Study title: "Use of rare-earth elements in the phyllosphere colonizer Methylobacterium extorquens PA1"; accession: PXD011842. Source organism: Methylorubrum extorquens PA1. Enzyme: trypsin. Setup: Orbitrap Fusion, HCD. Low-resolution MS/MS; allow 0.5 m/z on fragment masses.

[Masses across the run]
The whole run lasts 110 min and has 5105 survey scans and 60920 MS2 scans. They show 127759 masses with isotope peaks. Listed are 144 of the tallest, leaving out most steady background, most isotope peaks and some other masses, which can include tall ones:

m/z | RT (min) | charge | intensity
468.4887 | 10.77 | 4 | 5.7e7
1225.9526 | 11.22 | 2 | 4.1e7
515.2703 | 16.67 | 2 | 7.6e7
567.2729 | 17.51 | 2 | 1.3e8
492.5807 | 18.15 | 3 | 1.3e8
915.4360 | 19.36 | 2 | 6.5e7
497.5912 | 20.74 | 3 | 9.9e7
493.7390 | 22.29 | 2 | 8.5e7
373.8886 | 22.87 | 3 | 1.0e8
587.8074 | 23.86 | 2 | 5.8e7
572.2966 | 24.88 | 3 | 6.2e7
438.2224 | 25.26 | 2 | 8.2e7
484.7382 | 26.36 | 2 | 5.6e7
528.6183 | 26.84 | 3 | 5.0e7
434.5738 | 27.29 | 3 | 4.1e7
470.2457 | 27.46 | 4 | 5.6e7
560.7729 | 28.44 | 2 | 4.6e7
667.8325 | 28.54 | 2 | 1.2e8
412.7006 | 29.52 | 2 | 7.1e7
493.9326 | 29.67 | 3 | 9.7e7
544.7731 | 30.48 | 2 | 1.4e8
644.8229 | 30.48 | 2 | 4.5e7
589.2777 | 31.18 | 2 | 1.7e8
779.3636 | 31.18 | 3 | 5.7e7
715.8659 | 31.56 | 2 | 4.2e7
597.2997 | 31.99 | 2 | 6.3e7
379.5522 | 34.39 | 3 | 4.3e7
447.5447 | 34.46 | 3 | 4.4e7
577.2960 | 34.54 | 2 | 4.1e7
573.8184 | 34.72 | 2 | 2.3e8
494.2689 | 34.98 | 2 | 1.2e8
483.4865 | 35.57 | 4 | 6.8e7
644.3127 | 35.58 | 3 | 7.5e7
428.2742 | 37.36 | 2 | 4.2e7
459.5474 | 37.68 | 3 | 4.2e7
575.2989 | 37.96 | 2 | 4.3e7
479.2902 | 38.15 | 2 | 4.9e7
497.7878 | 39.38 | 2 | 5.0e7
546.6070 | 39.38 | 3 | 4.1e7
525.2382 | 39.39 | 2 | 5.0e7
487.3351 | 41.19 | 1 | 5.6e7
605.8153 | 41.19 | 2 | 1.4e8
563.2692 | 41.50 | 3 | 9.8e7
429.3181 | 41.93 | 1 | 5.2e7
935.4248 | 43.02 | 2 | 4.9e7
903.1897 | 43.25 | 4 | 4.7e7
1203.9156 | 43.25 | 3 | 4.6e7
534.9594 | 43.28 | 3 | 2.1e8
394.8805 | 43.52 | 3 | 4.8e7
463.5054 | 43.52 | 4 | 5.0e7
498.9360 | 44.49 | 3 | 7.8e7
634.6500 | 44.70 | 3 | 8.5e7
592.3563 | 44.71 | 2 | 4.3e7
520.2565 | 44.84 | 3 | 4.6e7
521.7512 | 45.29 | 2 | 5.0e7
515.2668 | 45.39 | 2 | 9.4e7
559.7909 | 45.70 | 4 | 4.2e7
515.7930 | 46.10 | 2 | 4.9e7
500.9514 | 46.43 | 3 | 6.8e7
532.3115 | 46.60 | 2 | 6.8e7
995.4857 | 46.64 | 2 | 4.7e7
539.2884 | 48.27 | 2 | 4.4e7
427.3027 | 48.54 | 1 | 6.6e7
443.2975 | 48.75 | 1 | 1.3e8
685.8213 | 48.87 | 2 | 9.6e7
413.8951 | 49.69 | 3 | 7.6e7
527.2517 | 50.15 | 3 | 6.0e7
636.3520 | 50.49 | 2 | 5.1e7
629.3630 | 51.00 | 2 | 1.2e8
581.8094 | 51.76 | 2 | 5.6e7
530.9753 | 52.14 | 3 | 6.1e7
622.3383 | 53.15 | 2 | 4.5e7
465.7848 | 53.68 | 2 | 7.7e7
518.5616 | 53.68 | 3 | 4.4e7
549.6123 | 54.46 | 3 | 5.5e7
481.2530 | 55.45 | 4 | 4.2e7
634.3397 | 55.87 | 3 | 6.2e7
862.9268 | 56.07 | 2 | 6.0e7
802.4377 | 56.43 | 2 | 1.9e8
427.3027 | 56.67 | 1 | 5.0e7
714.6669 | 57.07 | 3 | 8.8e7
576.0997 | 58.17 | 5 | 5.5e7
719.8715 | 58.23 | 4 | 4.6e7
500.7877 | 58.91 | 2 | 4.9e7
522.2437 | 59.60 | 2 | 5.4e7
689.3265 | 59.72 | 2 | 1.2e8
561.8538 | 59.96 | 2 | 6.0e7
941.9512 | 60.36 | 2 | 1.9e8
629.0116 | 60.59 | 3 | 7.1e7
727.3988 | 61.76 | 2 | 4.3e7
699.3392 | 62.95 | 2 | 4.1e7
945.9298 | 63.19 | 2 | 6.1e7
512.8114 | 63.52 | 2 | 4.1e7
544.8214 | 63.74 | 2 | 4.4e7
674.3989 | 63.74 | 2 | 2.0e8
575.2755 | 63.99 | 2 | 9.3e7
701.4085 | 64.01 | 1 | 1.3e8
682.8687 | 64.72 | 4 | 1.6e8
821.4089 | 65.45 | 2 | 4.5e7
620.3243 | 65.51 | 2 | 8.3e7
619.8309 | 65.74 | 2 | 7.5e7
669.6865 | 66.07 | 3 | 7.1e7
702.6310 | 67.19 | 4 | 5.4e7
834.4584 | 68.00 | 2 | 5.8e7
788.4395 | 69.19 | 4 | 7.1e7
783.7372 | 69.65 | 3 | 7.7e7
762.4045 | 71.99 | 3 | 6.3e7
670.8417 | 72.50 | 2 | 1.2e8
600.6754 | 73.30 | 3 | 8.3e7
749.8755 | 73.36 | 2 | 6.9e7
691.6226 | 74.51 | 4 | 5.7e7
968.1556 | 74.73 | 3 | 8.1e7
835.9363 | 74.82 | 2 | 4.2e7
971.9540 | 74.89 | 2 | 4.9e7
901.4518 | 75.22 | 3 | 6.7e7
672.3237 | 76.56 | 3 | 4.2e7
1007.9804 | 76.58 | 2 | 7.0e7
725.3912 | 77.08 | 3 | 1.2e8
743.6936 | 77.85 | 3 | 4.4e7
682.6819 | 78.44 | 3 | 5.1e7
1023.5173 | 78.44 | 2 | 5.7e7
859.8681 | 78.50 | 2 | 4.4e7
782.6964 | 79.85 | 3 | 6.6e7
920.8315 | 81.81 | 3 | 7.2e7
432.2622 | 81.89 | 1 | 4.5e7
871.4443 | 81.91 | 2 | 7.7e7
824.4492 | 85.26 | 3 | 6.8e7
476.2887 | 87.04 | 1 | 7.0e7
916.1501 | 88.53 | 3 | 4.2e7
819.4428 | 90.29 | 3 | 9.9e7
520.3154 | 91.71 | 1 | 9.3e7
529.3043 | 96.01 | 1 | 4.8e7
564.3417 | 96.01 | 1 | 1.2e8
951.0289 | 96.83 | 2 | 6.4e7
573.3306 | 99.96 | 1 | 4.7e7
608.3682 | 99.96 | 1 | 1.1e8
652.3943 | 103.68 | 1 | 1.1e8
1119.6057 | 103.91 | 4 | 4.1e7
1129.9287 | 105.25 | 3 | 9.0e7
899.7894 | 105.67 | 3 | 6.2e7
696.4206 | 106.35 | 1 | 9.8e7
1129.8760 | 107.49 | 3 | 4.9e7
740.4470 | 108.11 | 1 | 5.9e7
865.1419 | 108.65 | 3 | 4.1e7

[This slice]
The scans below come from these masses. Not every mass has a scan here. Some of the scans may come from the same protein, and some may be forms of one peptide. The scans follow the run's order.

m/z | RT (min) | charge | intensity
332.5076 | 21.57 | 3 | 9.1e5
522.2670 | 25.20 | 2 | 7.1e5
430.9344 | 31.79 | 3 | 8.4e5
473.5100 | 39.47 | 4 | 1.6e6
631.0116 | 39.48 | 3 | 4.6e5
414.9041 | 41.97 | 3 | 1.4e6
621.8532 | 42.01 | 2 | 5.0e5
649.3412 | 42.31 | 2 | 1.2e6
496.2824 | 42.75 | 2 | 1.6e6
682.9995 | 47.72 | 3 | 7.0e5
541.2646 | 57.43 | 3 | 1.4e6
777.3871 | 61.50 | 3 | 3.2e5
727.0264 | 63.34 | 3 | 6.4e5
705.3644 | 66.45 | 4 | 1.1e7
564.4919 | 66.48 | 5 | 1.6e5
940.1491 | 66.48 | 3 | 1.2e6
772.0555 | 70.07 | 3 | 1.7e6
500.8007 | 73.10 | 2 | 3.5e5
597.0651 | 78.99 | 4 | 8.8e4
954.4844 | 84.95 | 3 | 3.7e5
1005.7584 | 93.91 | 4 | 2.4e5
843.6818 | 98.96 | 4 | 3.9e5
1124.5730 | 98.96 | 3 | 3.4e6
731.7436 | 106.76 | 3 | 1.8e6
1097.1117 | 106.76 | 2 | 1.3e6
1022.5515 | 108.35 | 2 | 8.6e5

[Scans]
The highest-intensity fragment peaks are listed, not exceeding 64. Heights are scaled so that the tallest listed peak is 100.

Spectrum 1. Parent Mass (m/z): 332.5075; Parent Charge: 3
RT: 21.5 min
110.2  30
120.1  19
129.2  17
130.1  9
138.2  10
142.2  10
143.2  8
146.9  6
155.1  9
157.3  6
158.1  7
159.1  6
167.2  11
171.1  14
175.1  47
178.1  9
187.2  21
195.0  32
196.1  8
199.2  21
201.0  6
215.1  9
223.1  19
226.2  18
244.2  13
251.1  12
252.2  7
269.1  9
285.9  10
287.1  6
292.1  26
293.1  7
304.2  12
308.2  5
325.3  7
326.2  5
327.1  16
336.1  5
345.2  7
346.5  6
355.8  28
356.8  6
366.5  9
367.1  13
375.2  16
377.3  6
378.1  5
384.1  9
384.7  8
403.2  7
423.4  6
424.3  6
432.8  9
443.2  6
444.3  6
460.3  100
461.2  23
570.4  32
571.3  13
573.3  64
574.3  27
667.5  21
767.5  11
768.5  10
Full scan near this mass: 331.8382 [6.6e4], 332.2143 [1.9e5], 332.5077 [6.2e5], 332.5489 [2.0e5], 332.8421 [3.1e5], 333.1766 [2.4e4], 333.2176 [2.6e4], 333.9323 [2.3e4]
Best match: MPGHLGVER
Reliability: confident
Other candidates: none
Fragment ions:
175.1 y1
304.2 y2
403.2 y3
460.3 y4
573.3 y5
355.8 y6²⁺
767.5 y7
384.1 y7²⁺
432.8 y8²⁺
423.4 b4
158.1 y1-NH3
443.2 y4-NH3
110.2 Imm-H
461.2 y4 13C
574.3 y5 13C

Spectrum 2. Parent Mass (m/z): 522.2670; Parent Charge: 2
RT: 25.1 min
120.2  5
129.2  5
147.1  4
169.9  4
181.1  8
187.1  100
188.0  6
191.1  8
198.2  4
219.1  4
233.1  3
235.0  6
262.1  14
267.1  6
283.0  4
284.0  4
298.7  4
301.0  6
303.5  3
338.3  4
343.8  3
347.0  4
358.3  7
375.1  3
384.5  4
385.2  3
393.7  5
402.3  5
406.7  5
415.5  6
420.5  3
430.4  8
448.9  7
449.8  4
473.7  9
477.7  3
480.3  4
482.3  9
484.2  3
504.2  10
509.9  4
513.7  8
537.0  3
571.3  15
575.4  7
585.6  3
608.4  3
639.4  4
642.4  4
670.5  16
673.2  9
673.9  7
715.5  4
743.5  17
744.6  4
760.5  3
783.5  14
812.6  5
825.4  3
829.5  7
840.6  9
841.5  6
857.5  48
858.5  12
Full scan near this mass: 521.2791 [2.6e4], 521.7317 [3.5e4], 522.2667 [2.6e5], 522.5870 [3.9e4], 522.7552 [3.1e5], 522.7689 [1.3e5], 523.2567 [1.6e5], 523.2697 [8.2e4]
Best match: AFERAPANPA
Reliability: confident
Other candidates: none
Fragment ions:
187.1 y2
825.4 y8
219.1 b2
504.2 b4
575.4 b5
743.5 b7
857.5 b8
840.6 b8-NH3
191.1 a2
120.2 Imm-F
744.6 b7 13C
841.5 b8-NH3 13C
858.5 b8 13C

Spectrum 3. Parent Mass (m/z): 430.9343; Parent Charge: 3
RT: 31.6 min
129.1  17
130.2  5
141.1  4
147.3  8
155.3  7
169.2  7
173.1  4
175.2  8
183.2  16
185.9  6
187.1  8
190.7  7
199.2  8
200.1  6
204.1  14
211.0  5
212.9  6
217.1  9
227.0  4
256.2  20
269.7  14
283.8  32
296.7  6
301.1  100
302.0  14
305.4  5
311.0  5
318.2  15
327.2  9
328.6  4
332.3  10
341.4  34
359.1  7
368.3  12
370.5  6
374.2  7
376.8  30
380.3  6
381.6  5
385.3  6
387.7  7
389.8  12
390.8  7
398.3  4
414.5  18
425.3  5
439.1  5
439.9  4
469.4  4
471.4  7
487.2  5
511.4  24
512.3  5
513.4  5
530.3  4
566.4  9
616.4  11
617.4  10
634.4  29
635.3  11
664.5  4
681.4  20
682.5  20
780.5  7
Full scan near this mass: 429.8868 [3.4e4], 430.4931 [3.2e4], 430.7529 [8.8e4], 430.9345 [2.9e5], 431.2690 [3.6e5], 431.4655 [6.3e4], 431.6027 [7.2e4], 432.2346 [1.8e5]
Best match: RKLPADVPLPGK
Reliability: confident
Other candidates: none
Fragment ions:
147.3 y1
204.1 y2
301.1 y3
511.4 y5
256.2 y5²⁺
398.3 b3
566.4 b5
283.8 b5²⁺
681.4 b6
341.4 b6²⁺
780.5 b7
187.1 y2-NH3
389.8 y8-H2O²⁺
380.3 b3-H2O
332.3 b6-H2O²⁺
129.1 a1 or y1-H2O
512.3 y5 13C

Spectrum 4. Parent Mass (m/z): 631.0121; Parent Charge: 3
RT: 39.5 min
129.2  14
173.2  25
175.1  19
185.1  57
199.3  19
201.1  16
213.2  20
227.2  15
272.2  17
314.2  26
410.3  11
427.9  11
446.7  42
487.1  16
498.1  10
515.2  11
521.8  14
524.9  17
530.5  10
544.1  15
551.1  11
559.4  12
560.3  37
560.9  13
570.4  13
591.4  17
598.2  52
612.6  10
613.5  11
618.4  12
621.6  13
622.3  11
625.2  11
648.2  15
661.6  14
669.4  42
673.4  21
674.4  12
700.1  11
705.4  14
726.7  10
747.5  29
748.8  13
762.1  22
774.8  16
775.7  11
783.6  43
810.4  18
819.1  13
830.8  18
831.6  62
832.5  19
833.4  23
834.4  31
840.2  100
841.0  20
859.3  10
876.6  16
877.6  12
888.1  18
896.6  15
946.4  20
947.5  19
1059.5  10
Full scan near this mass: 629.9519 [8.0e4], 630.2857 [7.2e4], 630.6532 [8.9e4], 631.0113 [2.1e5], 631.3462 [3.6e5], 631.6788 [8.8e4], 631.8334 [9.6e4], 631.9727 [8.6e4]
Best match: VIIIDRPGYGYSERPR
Reliability: fairly confident
Other candidates: none
Fragment ions:
175.1 y1
272.2 y2
591.4 y10²⁺
669.4 y11²⁺
446.7 y11³⁺
726.7 y12²⁺
783.6 y13²⁺
840.2 y14²⁺
560.3 y14³⁺
896.6 y15²⁺
598.2 y15³⁺
213.2 b2
810.4 b14²⁺
859.3 b15²⁺
410.3 y3-H2O
185.1 a2
625.2 prec-H2O³⁺

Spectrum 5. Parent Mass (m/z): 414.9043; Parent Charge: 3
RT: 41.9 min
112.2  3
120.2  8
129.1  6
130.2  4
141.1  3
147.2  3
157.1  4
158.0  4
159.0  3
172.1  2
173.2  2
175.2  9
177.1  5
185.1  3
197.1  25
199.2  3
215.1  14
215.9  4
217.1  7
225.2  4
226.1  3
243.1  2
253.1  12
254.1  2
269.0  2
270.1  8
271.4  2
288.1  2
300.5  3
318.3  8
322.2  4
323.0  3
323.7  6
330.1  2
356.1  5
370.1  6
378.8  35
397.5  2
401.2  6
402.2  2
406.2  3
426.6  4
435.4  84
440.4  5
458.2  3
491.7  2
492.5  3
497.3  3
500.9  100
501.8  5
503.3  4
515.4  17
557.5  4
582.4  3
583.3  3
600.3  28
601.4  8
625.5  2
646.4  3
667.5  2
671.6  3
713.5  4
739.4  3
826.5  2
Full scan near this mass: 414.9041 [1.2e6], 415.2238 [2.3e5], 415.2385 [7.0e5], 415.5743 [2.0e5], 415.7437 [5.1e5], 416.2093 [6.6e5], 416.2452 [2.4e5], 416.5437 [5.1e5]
Best match: ELMLRPSQLR
Reliability: confident
Other candidates: none
Fragment ions:
175.2 y1
288.1 y2
503.3 y4
600.3 y5
378.8 y6²⁺
253.1 y6³⁺
435.4 y7²⁺
500.9 y8²⁺
243.1 b2
270.1 y2-H2O
225.2 b2-H2O
215.1 a2
601.4 y5 13C

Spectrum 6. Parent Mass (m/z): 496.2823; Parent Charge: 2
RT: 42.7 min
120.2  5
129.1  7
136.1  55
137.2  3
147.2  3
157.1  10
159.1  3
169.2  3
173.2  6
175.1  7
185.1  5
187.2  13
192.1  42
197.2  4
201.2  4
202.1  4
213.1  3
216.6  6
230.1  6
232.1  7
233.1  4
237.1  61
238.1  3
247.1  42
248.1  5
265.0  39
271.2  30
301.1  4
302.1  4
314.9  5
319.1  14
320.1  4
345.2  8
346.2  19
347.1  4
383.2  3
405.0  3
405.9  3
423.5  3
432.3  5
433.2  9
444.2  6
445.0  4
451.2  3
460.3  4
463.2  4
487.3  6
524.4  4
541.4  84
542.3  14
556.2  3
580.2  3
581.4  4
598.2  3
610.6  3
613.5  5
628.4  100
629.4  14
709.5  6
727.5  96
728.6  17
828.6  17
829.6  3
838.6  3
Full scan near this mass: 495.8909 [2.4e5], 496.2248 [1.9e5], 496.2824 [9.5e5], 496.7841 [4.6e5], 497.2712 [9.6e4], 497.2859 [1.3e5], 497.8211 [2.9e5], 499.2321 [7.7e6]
Best match: YTVSPVIGR
Reliability: confident
Other candidates: none
Fragment ions:
175.1 y1
232.1 y2
345.2 y3
541.4 y5
271.2 y5²⁺
628.4 y6
727.5 y7
828.6 y8
265.0 b2
451.2 b4
157.1 y1-H2O
709.5 y7-H2O
247.1 b2-H2O
346.2 b3-H2O
433.2 b4-H2O
237.1 a2
542.3 y5 13C
728.6 y7 13C
829.6 y8 13C

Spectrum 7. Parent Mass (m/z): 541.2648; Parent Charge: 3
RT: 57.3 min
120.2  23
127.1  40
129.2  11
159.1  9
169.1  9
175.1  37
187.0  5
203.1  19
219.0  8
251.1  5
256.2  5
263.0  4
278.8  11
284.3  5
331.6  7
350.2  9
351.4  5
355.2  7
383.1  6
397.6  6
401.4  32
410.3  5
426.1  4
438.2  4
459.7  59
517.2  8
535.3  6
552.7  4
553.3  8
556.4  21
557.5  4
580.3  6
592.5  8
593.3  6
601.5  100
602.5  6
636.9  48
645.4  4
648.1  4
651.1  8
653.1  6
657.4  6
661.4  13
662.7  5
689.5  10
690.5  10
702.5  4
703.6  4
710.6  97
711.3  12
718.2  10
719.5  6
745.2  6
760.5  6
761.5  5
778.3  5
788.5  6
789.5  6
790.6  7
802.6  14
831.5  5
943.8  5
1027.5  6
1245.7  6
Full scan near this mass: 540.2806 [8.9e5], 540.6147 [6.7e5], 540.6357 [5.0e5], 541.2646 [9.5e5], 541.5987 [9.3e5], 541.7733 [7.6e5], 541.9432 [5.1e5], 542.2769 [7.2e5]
Best match: AMFAPADVPERFDR
Reliability: confident
Other candidates: none
Fragment ions:
410.3 y6²⁺
459.7 y7²⁺
601.5 y10²⁺
401.4 y10³⁺
636.9 y11²⁺
710.6 y12²⁺
203.1 b2
350.2 b3
802.6 y6-NH3
592.5 y10-H2O²⁺
175.1 y1 or a2
120.2 Imm-F

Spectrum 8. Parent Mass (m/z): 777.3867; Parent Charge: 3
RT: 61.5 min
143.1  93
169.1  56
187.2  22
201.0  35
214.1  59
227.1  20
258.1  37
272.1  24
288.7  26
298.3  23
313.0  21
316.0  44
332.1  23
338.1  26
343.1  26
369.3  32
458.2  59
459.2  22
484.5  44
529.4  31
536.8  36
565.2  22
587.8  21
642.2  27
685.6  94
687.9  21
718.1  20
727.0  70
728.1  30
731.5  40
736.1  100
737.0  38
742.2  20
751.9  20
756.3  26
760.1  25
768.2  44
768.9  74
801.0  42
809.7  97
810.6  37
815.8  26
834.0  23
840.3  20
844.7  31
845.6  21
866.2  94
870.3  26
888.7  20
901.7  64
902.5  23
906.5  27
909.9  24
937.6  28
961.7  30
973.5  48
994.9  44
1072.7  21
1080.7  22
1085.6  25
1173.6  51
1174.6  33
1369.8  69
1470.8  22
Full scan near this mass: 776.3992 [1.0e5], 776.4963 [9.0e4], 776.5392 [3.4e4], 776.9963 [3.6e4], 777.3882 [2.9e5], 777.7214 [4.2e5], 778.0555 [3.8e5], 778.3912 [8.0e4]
Best match: AAAEDAALM[Oxidation]TPVTVELQQHYR
Reliability: confident
Other candidates: none
Fragment ions:
338.1 y2
731.5 y5
844.7 y6
973.5 y7
1072.7 y8
536.8 y8²⁺
1173.6 y9
1369.8 y11
685.6 y11²⁺
1470.8 y12
736.1 y12²⁺
809.7 y13²⁺
866.2 y14²⁺
901.7 y15²⁺
994.9 y17²⁺
143.1 b2
214.1 b3
343.1 b4
458.2 b5
529.4 b6
1085.6 y19-H2O²⁺
459.2 b5 13C
845.6 y6 13C
1174.6 y9 13C

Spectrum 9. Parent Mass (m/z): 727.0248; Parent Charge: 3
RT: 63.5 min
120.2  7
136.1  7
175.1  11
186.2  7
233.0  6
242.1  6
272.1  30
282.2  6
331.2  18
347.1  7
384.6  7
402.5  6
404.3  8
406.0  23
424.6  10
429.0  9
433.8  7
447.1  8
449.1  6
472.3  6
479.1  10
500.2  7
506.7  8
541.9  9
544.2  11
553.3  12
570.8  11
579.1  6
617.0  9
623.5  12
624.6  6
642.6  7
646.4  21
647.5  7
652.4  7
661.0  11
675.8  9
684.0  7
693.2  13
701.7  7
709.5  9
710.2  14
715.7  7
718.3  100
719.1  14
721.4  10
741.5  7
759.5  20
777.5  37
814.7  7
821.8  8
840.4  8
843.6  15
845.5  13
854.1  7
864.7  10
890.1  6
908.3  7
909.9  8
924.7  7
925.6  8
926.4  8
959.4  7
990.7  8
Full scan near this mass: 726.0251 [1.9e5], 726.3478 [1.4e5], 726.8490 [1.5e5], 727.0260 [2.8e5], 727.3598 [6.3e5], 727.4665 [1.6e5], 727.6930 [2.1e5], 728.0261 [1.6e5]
Best match: EAEQRYPPVGQFMTVDGVR
Reliability: tentative
Other candidates: none
Fragment ions:
175.1 y1
331.2 y3
646.4 y6
777.5 y7
924.7 y8
759.5 b6-H2O or y7-H2O
721.4 prec-H2O³⁺
120.2 Imm-F
136.1 Imm-Y
647.5 y6 13C

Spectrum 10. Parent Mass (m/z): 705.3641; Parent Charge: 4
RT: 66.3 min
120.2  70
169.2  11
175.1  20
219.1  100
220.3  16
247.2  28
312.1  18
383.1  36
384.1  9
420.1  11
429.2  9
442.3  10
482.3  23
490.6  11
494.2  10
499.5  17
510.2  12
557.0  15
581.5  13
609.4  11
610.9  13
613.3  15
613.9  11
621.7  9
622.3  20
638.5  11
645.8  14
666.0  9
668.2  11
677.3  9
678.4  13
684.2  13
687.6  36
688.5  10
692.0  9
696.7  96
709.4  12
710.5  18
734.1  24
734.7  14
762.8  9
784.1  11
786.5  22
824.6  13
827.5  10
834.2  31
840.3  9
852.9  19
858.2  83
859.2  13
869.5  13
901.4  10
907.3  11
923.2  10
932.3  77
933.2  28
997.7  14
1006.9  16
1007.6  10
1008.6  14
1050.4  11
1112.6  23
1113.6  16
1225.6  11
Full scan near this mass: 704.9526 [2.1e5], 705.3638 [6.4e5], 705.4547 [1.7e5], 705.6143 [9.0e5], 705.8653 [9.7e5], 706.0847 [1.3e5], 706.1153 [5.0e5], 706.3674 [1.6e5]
Best match: VFTDAGEHVPVTVLQIDQC[Carbamidomethyl]QVVAHR
Reliability: confident
Other candidates: none
Fragment ions:
175.1 y1
312.1 y2
383.1 y3
482.3 y4
581.5 y5
709.4 y6
869.5 y7
499.5 y8²⁺
1112.6 y9
1225.6 y10
734.1 y12²⁺
834.2 y14²⁺
932.3 y16²⁺
1050.4 y18²⁺
858.2 y23³⁺
247.2 b2
429.2 b8²⁺
923.2 y16-H2O²⁺
219.1 a2
677.3 b13²⁺ or y11²⁺
120.2 Imm-F
384.1 y3 13C
1113.6 y9 13C

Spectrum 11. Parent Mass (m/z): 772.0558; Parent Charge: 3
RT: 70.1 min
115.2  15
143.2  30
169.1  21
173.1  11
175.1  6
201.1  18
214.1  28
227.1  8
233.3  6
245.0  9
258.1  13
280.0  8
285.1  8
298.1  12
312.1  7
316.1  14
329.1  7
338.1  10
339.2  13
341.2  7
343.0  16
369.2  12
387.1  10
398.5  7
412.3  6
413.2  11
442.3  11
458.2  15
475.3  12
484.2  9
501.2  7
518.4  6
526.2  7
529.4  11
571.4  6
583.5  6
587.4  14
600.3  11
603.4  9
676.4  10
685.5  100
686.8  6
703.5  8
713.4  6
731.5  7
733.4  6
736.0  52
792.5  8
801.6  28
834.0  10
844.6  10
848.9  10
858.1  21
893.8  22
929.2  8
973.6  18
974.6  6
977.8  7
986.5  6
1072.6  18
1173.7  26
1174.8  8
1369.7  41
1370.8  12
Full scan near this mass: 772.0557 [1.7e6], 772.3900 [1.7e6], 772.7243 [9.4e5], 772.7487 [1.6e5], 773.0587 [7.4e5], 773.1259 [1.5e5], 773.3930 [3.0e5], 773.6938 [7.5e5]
Compared with scan 8, the neutral mass is about 15.99 Da lighter. Recurring here: that scan's y2, y5, y6, y7, y8, y9, y11 and y11²⁺. Moved by the same mass, divided by the ion's charge: that scan's y13²⁺ to 801.6, y14²⁺ to 858.1, y15²⁺ to 893.8, y17²⁺ to 986.5.
Best match: AAAEDAALMTPVTVELQQHYR
Reliability: confident
Other candidates: none
Fragment ions:
175.1 y1
338.1 y2
475.3 y3
603.4 y4
731.5 y5
844.6 y6
973.6 y7
1072.6 y8
1173.7 y9
587.4 y9²⁺
1369.7 y11
685.5 y11²⁺
801.6 y13²⁺
858.1 y14²⁺
893.8 y15²⁺
929.2 y16²⁺
986.5 y17²⁺
143.2 b2
214.1 b3
343.0 b4
458.2 b5
529.4 b6
600.3 b7
571.4 b12²⁺
676.4 y11-H2O²⁺
115.2 a2
501.2 a6
736.0 y12²⁺ or b15²⁺
974.6 y7 13C
1174.8 y9 13C
1370.8 y11 13C

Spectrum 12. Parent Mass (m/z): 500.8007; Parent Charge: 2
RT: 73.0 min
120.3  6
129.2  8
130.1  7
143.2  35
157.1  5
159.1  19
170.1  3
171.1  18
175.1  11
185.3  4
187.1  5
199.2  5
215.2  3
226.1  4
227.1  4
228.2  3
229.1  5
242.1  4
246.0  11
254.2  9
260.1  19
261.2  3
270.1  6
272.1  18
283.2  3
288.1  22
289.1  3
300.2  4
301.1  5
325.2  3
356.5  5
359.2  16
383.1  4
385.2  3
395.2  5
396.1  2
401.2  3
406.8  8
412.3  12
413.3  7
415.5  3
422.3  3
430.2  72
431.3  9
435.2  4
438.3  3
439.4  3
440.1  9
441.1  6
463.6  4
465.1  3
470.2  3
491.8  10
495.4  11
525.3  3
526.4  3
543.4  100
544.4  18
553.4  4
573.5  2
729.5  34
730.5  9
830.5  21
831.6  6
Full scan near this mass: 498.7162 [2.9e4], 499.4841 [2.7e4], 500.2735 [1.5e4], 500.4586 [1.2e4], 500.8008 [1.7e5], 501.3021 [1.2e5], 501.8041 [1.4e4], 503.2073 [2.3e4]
Best match: GLTWLAIAR
Reliability: confident
Other candidates: none
Fragment ions:
175.1 y1
246.0 y2
359.2 y3
430.2 y4
543.4 y5
729.5 y6
830.5 y7
171.1 b2
272.1 b3
157.1 y1-H2O
229.1 y2-NH3
412.3 y4-H2O
525.3 y5-H2O
406.8 y7-H2O²⁺
254.2 b3-H2O
440.1 b4-H2O
143.2 a2
491.8 prec-H2O²⁺
159.1 Imm-W
431.3 y4 13C
544.4 y5 13C
730.5 y6 13C
831.6 y7 13C

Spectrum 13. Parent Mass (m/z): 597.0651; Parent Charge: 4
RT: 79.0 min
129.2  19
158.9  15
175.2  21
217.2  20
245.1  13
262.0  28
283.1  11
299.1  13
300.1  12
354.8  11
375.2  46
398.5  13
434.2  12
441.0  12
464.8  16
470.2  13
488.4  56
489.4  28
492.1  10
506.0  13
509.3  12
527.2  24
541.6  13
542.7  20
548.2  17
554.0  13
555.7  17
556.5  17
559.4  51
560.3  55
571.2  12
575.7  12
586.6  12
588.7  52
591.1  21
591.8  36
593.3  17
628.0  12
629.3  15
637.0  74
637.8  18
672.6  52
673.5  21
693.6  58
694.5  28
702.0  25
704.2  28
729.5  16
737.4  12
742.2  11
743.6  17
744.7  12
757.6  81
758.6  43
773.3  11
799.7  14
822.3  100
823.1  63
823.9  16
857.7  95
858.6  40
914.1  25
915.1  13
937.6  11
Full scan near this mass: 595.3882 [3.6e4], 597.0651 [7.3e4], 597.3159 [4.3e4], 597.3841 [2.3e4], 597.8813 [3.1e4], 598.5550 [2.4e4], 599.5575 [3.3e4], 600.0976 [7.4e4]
Best match: TLEREDRAEGDLQQ[Deamidated]ALAILSR
Reliability: tentative
Other candidates: TLEREDRAEGDLQ[Deamidated]QALAILSR (tentative)
Fragment ions for the leading candidate:
175.2 y1
262.0 y2
375.2 y3
488.4 y4
559.4 y5
672.6 y6
586.6 y16³⁺
629.3 b5
637.0 b11²⁺
693.6 b12²⁺
757.6 b13²⁺
857.7 b15²⁺
914.1 b16²⁺
743.6 y7 or y14²⁺
673.5 y6 13C

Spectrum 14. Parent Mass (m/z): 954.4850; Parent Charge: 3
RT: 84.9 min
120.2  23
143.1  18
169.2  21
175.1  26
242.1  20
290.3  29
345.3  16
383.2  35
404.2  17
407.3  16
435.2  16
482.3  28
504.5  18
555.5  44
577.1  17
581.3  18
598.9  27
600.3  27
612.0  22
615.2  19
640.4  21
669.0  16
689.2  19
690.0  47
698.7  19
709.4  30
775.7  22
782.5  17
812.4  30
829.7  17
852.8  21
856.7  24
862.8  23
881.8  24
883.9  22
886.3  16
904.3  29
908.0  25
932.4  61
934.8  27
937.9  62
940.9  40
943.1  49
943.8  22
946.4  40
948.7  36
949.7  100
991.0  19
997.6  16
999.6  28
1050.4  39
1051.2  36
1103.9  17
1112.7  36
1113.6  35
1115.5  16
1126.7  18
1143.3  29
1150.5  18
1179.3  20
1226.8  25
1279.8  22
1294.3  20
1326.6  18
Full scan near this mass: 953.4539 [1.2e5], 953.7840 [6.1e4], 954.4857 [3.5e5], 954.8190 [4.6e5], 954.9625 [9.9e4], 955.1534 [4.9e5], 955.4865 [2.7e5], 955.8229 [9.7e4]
Compared with scan 10, this peptide measures about 43.01 Da heavier. The peaks in common include scan 10's y1, y3, y4, y5, y6, y9, y16²⁺ and y18²⁺. Shifted by that mass: that scan's b2 to 290.3.
Best match: [Carbamyl]-VFTDAGEHVPVTVLQIDQC[Carbamidomethyl]QVVAHR
Reliability: fairly confident
Other candidates: none
Fragment ions:
175.1 y1
383.2 y3
482.3 y4
581.3 y5
709.4 y6
435.2 y7²⁺
997.6 y8
1112.7 y9
883.9 y15²⁺
932.4 y16²⁺
1050.4 y18²⁺
1143.3 y20²⁺
143.1 b1
290.3 b2
999.6 b9
698.7 b13²⁺
948.7 prec-H2O³⁺
120.2 Imm-F

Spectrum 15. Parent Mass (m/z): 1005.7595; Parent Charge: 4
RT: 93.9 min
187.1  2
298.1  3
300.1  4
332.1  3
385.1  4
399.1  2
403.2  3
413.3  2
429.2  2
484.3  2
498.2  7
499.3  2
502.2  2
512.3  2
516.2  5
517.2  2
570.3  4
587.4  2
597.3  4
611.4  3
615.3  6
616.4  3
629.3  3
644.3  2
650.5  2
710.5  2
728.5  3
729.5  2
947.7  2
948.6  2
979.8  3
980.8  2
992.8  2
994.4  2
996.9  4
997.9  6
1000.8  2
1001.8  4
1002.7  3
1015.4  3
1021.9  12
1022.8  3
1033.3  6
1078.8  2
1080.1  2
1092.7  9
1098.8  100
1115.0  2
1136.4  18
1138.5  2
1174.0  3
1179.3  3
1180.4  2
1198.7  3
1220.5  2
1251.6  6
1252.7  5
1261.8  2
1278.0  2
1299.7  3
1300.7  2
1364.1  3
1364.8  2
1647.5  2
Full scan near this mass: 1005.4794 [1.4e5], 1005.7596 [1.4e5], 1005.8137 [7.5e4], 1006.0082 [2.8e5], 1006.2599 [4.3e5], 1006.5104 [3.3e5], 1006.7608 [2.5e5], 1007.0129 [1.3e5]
Best match: VSEDALIPVGAEITADHFIPGQFVDVTGTSTGKGFAGGMK
Reliability: fairly confident
Other candidates: none
Fragment ions:
1198.7 y13
1299.7 y14
1021.9 y21²⁺
1136.4 y34³⁺
187.1 b2
502.2 b5
615.3 b6
728.5 b7
298.1 b3-H2O
484.3 b5-H2O
597.3 b6-H2O
403.2 a4
1092.7 y33-NH3³⁺ or y33-H2O³⁺
616.4 b6 13C
1300.7 y14 13C

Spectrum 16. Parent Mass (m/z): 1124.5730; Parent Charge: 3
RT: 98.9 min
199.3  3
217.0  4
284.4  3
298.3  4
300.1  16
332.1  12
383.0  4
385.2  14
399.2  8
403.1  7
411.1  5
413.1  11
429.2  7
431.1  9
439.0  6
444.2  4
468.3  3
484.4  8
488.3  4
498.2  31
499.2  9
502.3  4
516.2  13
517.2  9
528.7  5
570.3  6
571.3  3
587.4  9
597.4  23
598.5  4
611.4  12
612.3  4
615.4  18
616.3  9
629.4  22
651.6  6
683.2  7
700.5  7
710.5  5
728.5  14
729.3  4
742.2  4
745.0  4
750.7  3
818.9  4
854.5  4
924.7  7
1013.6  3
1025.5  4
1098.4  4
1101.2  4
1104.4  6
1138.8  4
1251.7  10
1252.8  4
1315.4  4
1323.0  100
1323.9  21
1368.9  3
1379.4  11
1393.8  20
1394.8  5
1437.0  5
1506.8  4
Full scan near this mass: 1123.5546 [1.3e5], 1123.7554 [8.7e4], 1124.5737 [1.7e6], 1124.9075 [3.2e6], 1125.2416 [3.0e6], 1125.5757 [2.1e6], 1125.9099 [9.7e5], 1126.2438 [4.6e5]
Against scan 15, this peptide measures about 648.31 Da lighter. Shared peaks include that scan's b5, b6 and b7.
Best match: VSEDALIPVGAEITADHFIPGQFVDVTGTSTGK
Reliability: fairly confident
Other candidates: none
Fragment ions:
1393.8 y14
1506.8 y15
1323.0 y26²⁺
1379.4 y27²⁺
431.1 b4
502.3 b5
615.4 b6
728.5 b7
298.3 b3-H2O
484.4 b5-H2O
597.4 b6-H2O
710.5 b7-H2O
587.4 a6
700.5 a7
413.1 b4-H2O or b8²⁺
598.5 b6-H2O 13C
616.3 b6 13C
729.3 b7 13C
1394.8 y14 13C

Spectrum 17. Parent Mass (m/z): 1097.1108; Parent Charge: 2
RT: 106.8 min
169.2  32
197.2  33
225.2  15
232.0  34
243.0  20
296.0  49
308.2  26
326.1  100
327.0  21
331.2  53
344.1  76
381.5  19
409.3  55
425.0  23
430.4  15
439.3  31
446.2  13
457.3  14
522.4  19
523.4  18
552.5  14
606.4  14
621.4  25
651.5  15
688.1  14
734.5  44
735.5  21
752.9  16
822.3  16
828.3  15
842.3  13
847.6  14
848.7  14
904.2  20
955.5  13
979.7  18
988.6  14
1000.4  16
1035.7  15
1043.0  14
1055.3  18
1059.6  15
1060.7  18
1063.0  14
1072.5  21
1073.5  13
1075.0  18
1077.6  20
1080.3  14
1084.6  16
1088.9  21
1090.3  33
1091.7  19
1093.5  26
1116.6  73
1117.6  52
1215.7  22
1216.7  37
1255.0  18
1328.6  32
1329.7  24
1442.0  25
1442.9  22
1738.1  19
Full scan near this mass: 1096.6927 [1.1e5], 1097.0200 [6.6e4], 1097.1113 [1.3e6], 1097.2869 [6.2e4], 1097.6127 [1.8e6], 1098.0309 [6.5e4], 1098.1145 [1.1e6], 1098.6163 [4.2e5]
Best match: ELTLPVVIIVGADDQIADVGR
Reliability: confident
Other candidates: none
Fragment ions:
232.0 y2
331.2 y3
446.2 y4
988.6 y9
1116.6 y11
1215.7 y12
1328.6 y13
1442.0 y14
243.0 b2
344.1 b3
457.3 b4
1077.6 b10
225.2 b2-H2O
326.1 b3-H2O
439.3 b4-H2O
734.5 b7-H2O
847.6 b8-H2O
1059.6 y10 or b10-H2O
1088.9 prec-NH3²⁺
735.5 b7-H2O 13C
1117.6 y11 13C
1329.7 y13 13C
1442.9 y14 13C

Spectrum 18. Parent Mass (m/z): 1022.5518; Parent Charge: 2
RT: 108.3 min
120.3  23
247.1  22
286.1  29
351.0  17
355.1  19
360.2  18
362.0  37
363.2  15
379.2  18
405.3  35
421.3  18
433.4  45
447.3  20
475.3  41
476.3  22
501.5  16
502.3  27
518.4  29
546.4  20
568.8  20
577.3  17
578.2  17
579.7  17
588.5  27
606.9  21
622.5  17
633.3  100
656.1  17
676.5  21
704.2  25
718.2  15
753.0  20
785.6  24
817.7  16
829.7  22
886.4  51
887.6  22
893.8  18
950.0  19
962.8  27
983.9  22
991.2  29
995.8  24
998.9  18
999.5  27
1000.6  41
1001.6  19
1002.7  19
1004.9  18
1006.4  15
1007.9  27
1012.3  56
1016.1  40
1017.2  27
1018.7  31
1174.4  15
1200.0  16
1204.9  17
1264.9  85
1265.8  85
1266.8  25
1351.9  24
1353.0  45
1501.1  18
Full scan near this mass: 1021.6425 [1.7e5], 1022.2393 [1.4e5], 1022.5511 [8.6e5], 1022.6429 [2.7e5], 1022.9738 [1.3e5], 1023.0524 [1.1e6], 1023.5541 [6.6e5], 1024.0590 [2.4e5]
Best match: ADVFLFSPPAIPVIGDVMR
Reliability: fairly confident
Other candidates: none
Fragment ions:
405.3 y3
577.3 y5
886.4 y8
999.5 y9
1264.9 y12
633.3 y12²⁺
1351.9 y13
676.5 y13²⁺
286.1 b3
433.4 b4
546.4 b5
502.3 y4-H2O
518.4 a5
120.3 Imm-F
887.6 y8 13C

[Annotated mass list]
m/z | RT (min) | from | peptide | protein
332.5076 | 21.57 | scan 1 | MPGHLGVER | rplC
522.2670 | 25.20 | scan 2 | AFERAPANPA | Alpha/beta hydrolase (A0AAX3WH99)
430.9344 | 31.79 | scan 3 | RKLPADVPLPGK | rplC
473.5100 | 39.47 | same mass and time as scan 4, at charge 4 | VIIIDRPGYGYSERPR | Alpha/beta hydrolase (A0AAX3WH99)
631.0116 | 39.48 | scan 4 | VIIIDRPGYGYSERPR | Alpha/beta hydrolase (A0AAX3WH99)
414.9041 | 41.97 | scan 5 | ELMLRPSQLR | Alpha/beta hydrolase (A0AAX3WH99)
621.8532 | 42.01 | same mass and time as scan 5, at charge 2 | ELMLRPSQLR | Alpha/beta hydrolase (A0AAX3WH99)
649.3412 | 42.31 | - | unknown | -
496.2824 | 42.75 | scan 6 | YTVSPVIGR | Alpha/beta hydrolase (A0AAX3WH99)
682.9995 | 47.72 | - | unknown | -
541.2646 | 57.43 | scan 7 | AMFAPADVPERFDR | Alpha/beta hydrolase (A0AAX3WH99)
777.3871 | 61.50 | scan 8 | AAAEDAALM[Oxidation]TPVTVELQQHYR | Alpha/beta hydrolase (A0AAX3WH99)
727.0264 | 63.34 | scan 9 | EAEQRYPPVGQFMTVDGVR (uncertain) | Alpha/beta hydrolase (A0AAX3WH99), if the peptide is right
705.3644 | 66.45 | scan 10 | VFTDAGEHVPVTVLQIDQC[Carbamidomethyl]QVVAHR | rplC
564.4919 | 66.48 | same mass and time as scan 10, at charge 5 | VFTDAGEHVPVTVLQIDQC[Carbamidomethyl]QVVAHR | rplC
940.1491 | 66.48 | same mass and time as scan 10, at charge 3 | VFTDAGEHVPVTVLQIDQC[Carbamidomethyl]QVVAHR | rplC
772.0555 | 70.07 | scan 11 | AAAEDAALMTPVTVELQQHYR | Alpha/beta hydrolase (A0AAX3WH99)
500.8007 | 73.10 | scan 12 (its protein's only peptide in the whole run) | GLTWLAIAR | Exopolysaccharide biosynthesis protein (A0A1S1NYF2) (rests on one peptide)
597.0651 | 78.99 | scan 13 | TLEREDRAEGDLQQ[Deamidated]ALAILSR (site uncertain) | Octaprenyl diphosphate synthase (A0AAX3WCA5)
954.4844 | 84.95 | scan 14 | [Carbamyl]-VFTDAGEHVPVTVLQIDQC[Carbamidomethyl]QVVAHR | rplC
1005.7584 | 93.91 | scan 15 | VSEDALIPVGAEITADHFIPGQFVDVTGTSTGKGFAGGMK | rplC
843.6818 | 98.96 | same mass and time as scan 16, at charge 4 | VSEDALIPVGAEITADHFIPGQFVDVTGTSTGK | rplC
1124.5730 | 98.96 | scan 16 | VSEDALIPVGAEITADHFIPGQFVDVTGTSTGK | rplC
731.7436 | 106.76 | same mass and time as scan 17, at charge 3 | ELTLPVVIIVGADDQIADVGR | a variant or close relative of Alpha/beta hydrolase (A0AAX3WH99)
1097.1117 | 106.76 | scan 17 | ELTLPVVIIVGADDQIADVGR | a variant or close relative of Alpha/beta hydrolase (A0AAX3WH99)
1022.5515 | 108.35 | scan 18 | ADVFLFSPPAIPVIGDVMR | Alpha/beta hydrolase (A0AAX3WH99)

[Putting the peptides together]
- Scans 1, 3, 10, 14, 15 and 16: 5 peptides of Large ribosomal subunit protein uL3 (rplC, A9W4Q1, Methylorubrum extorquens). These scans cover residues 15-39, 85-124, 162-170 and 210-221 of its 246 residues.
- Scans 2, 4, 5, 6, 7, 8, 11, 17 and 18: 8 peptides of Alpha/beta hydrolase (KEC54_00270, A0AAX3WH99, Methylorubrum extorquens) or of its close relatives. Scan 9 may belong here too.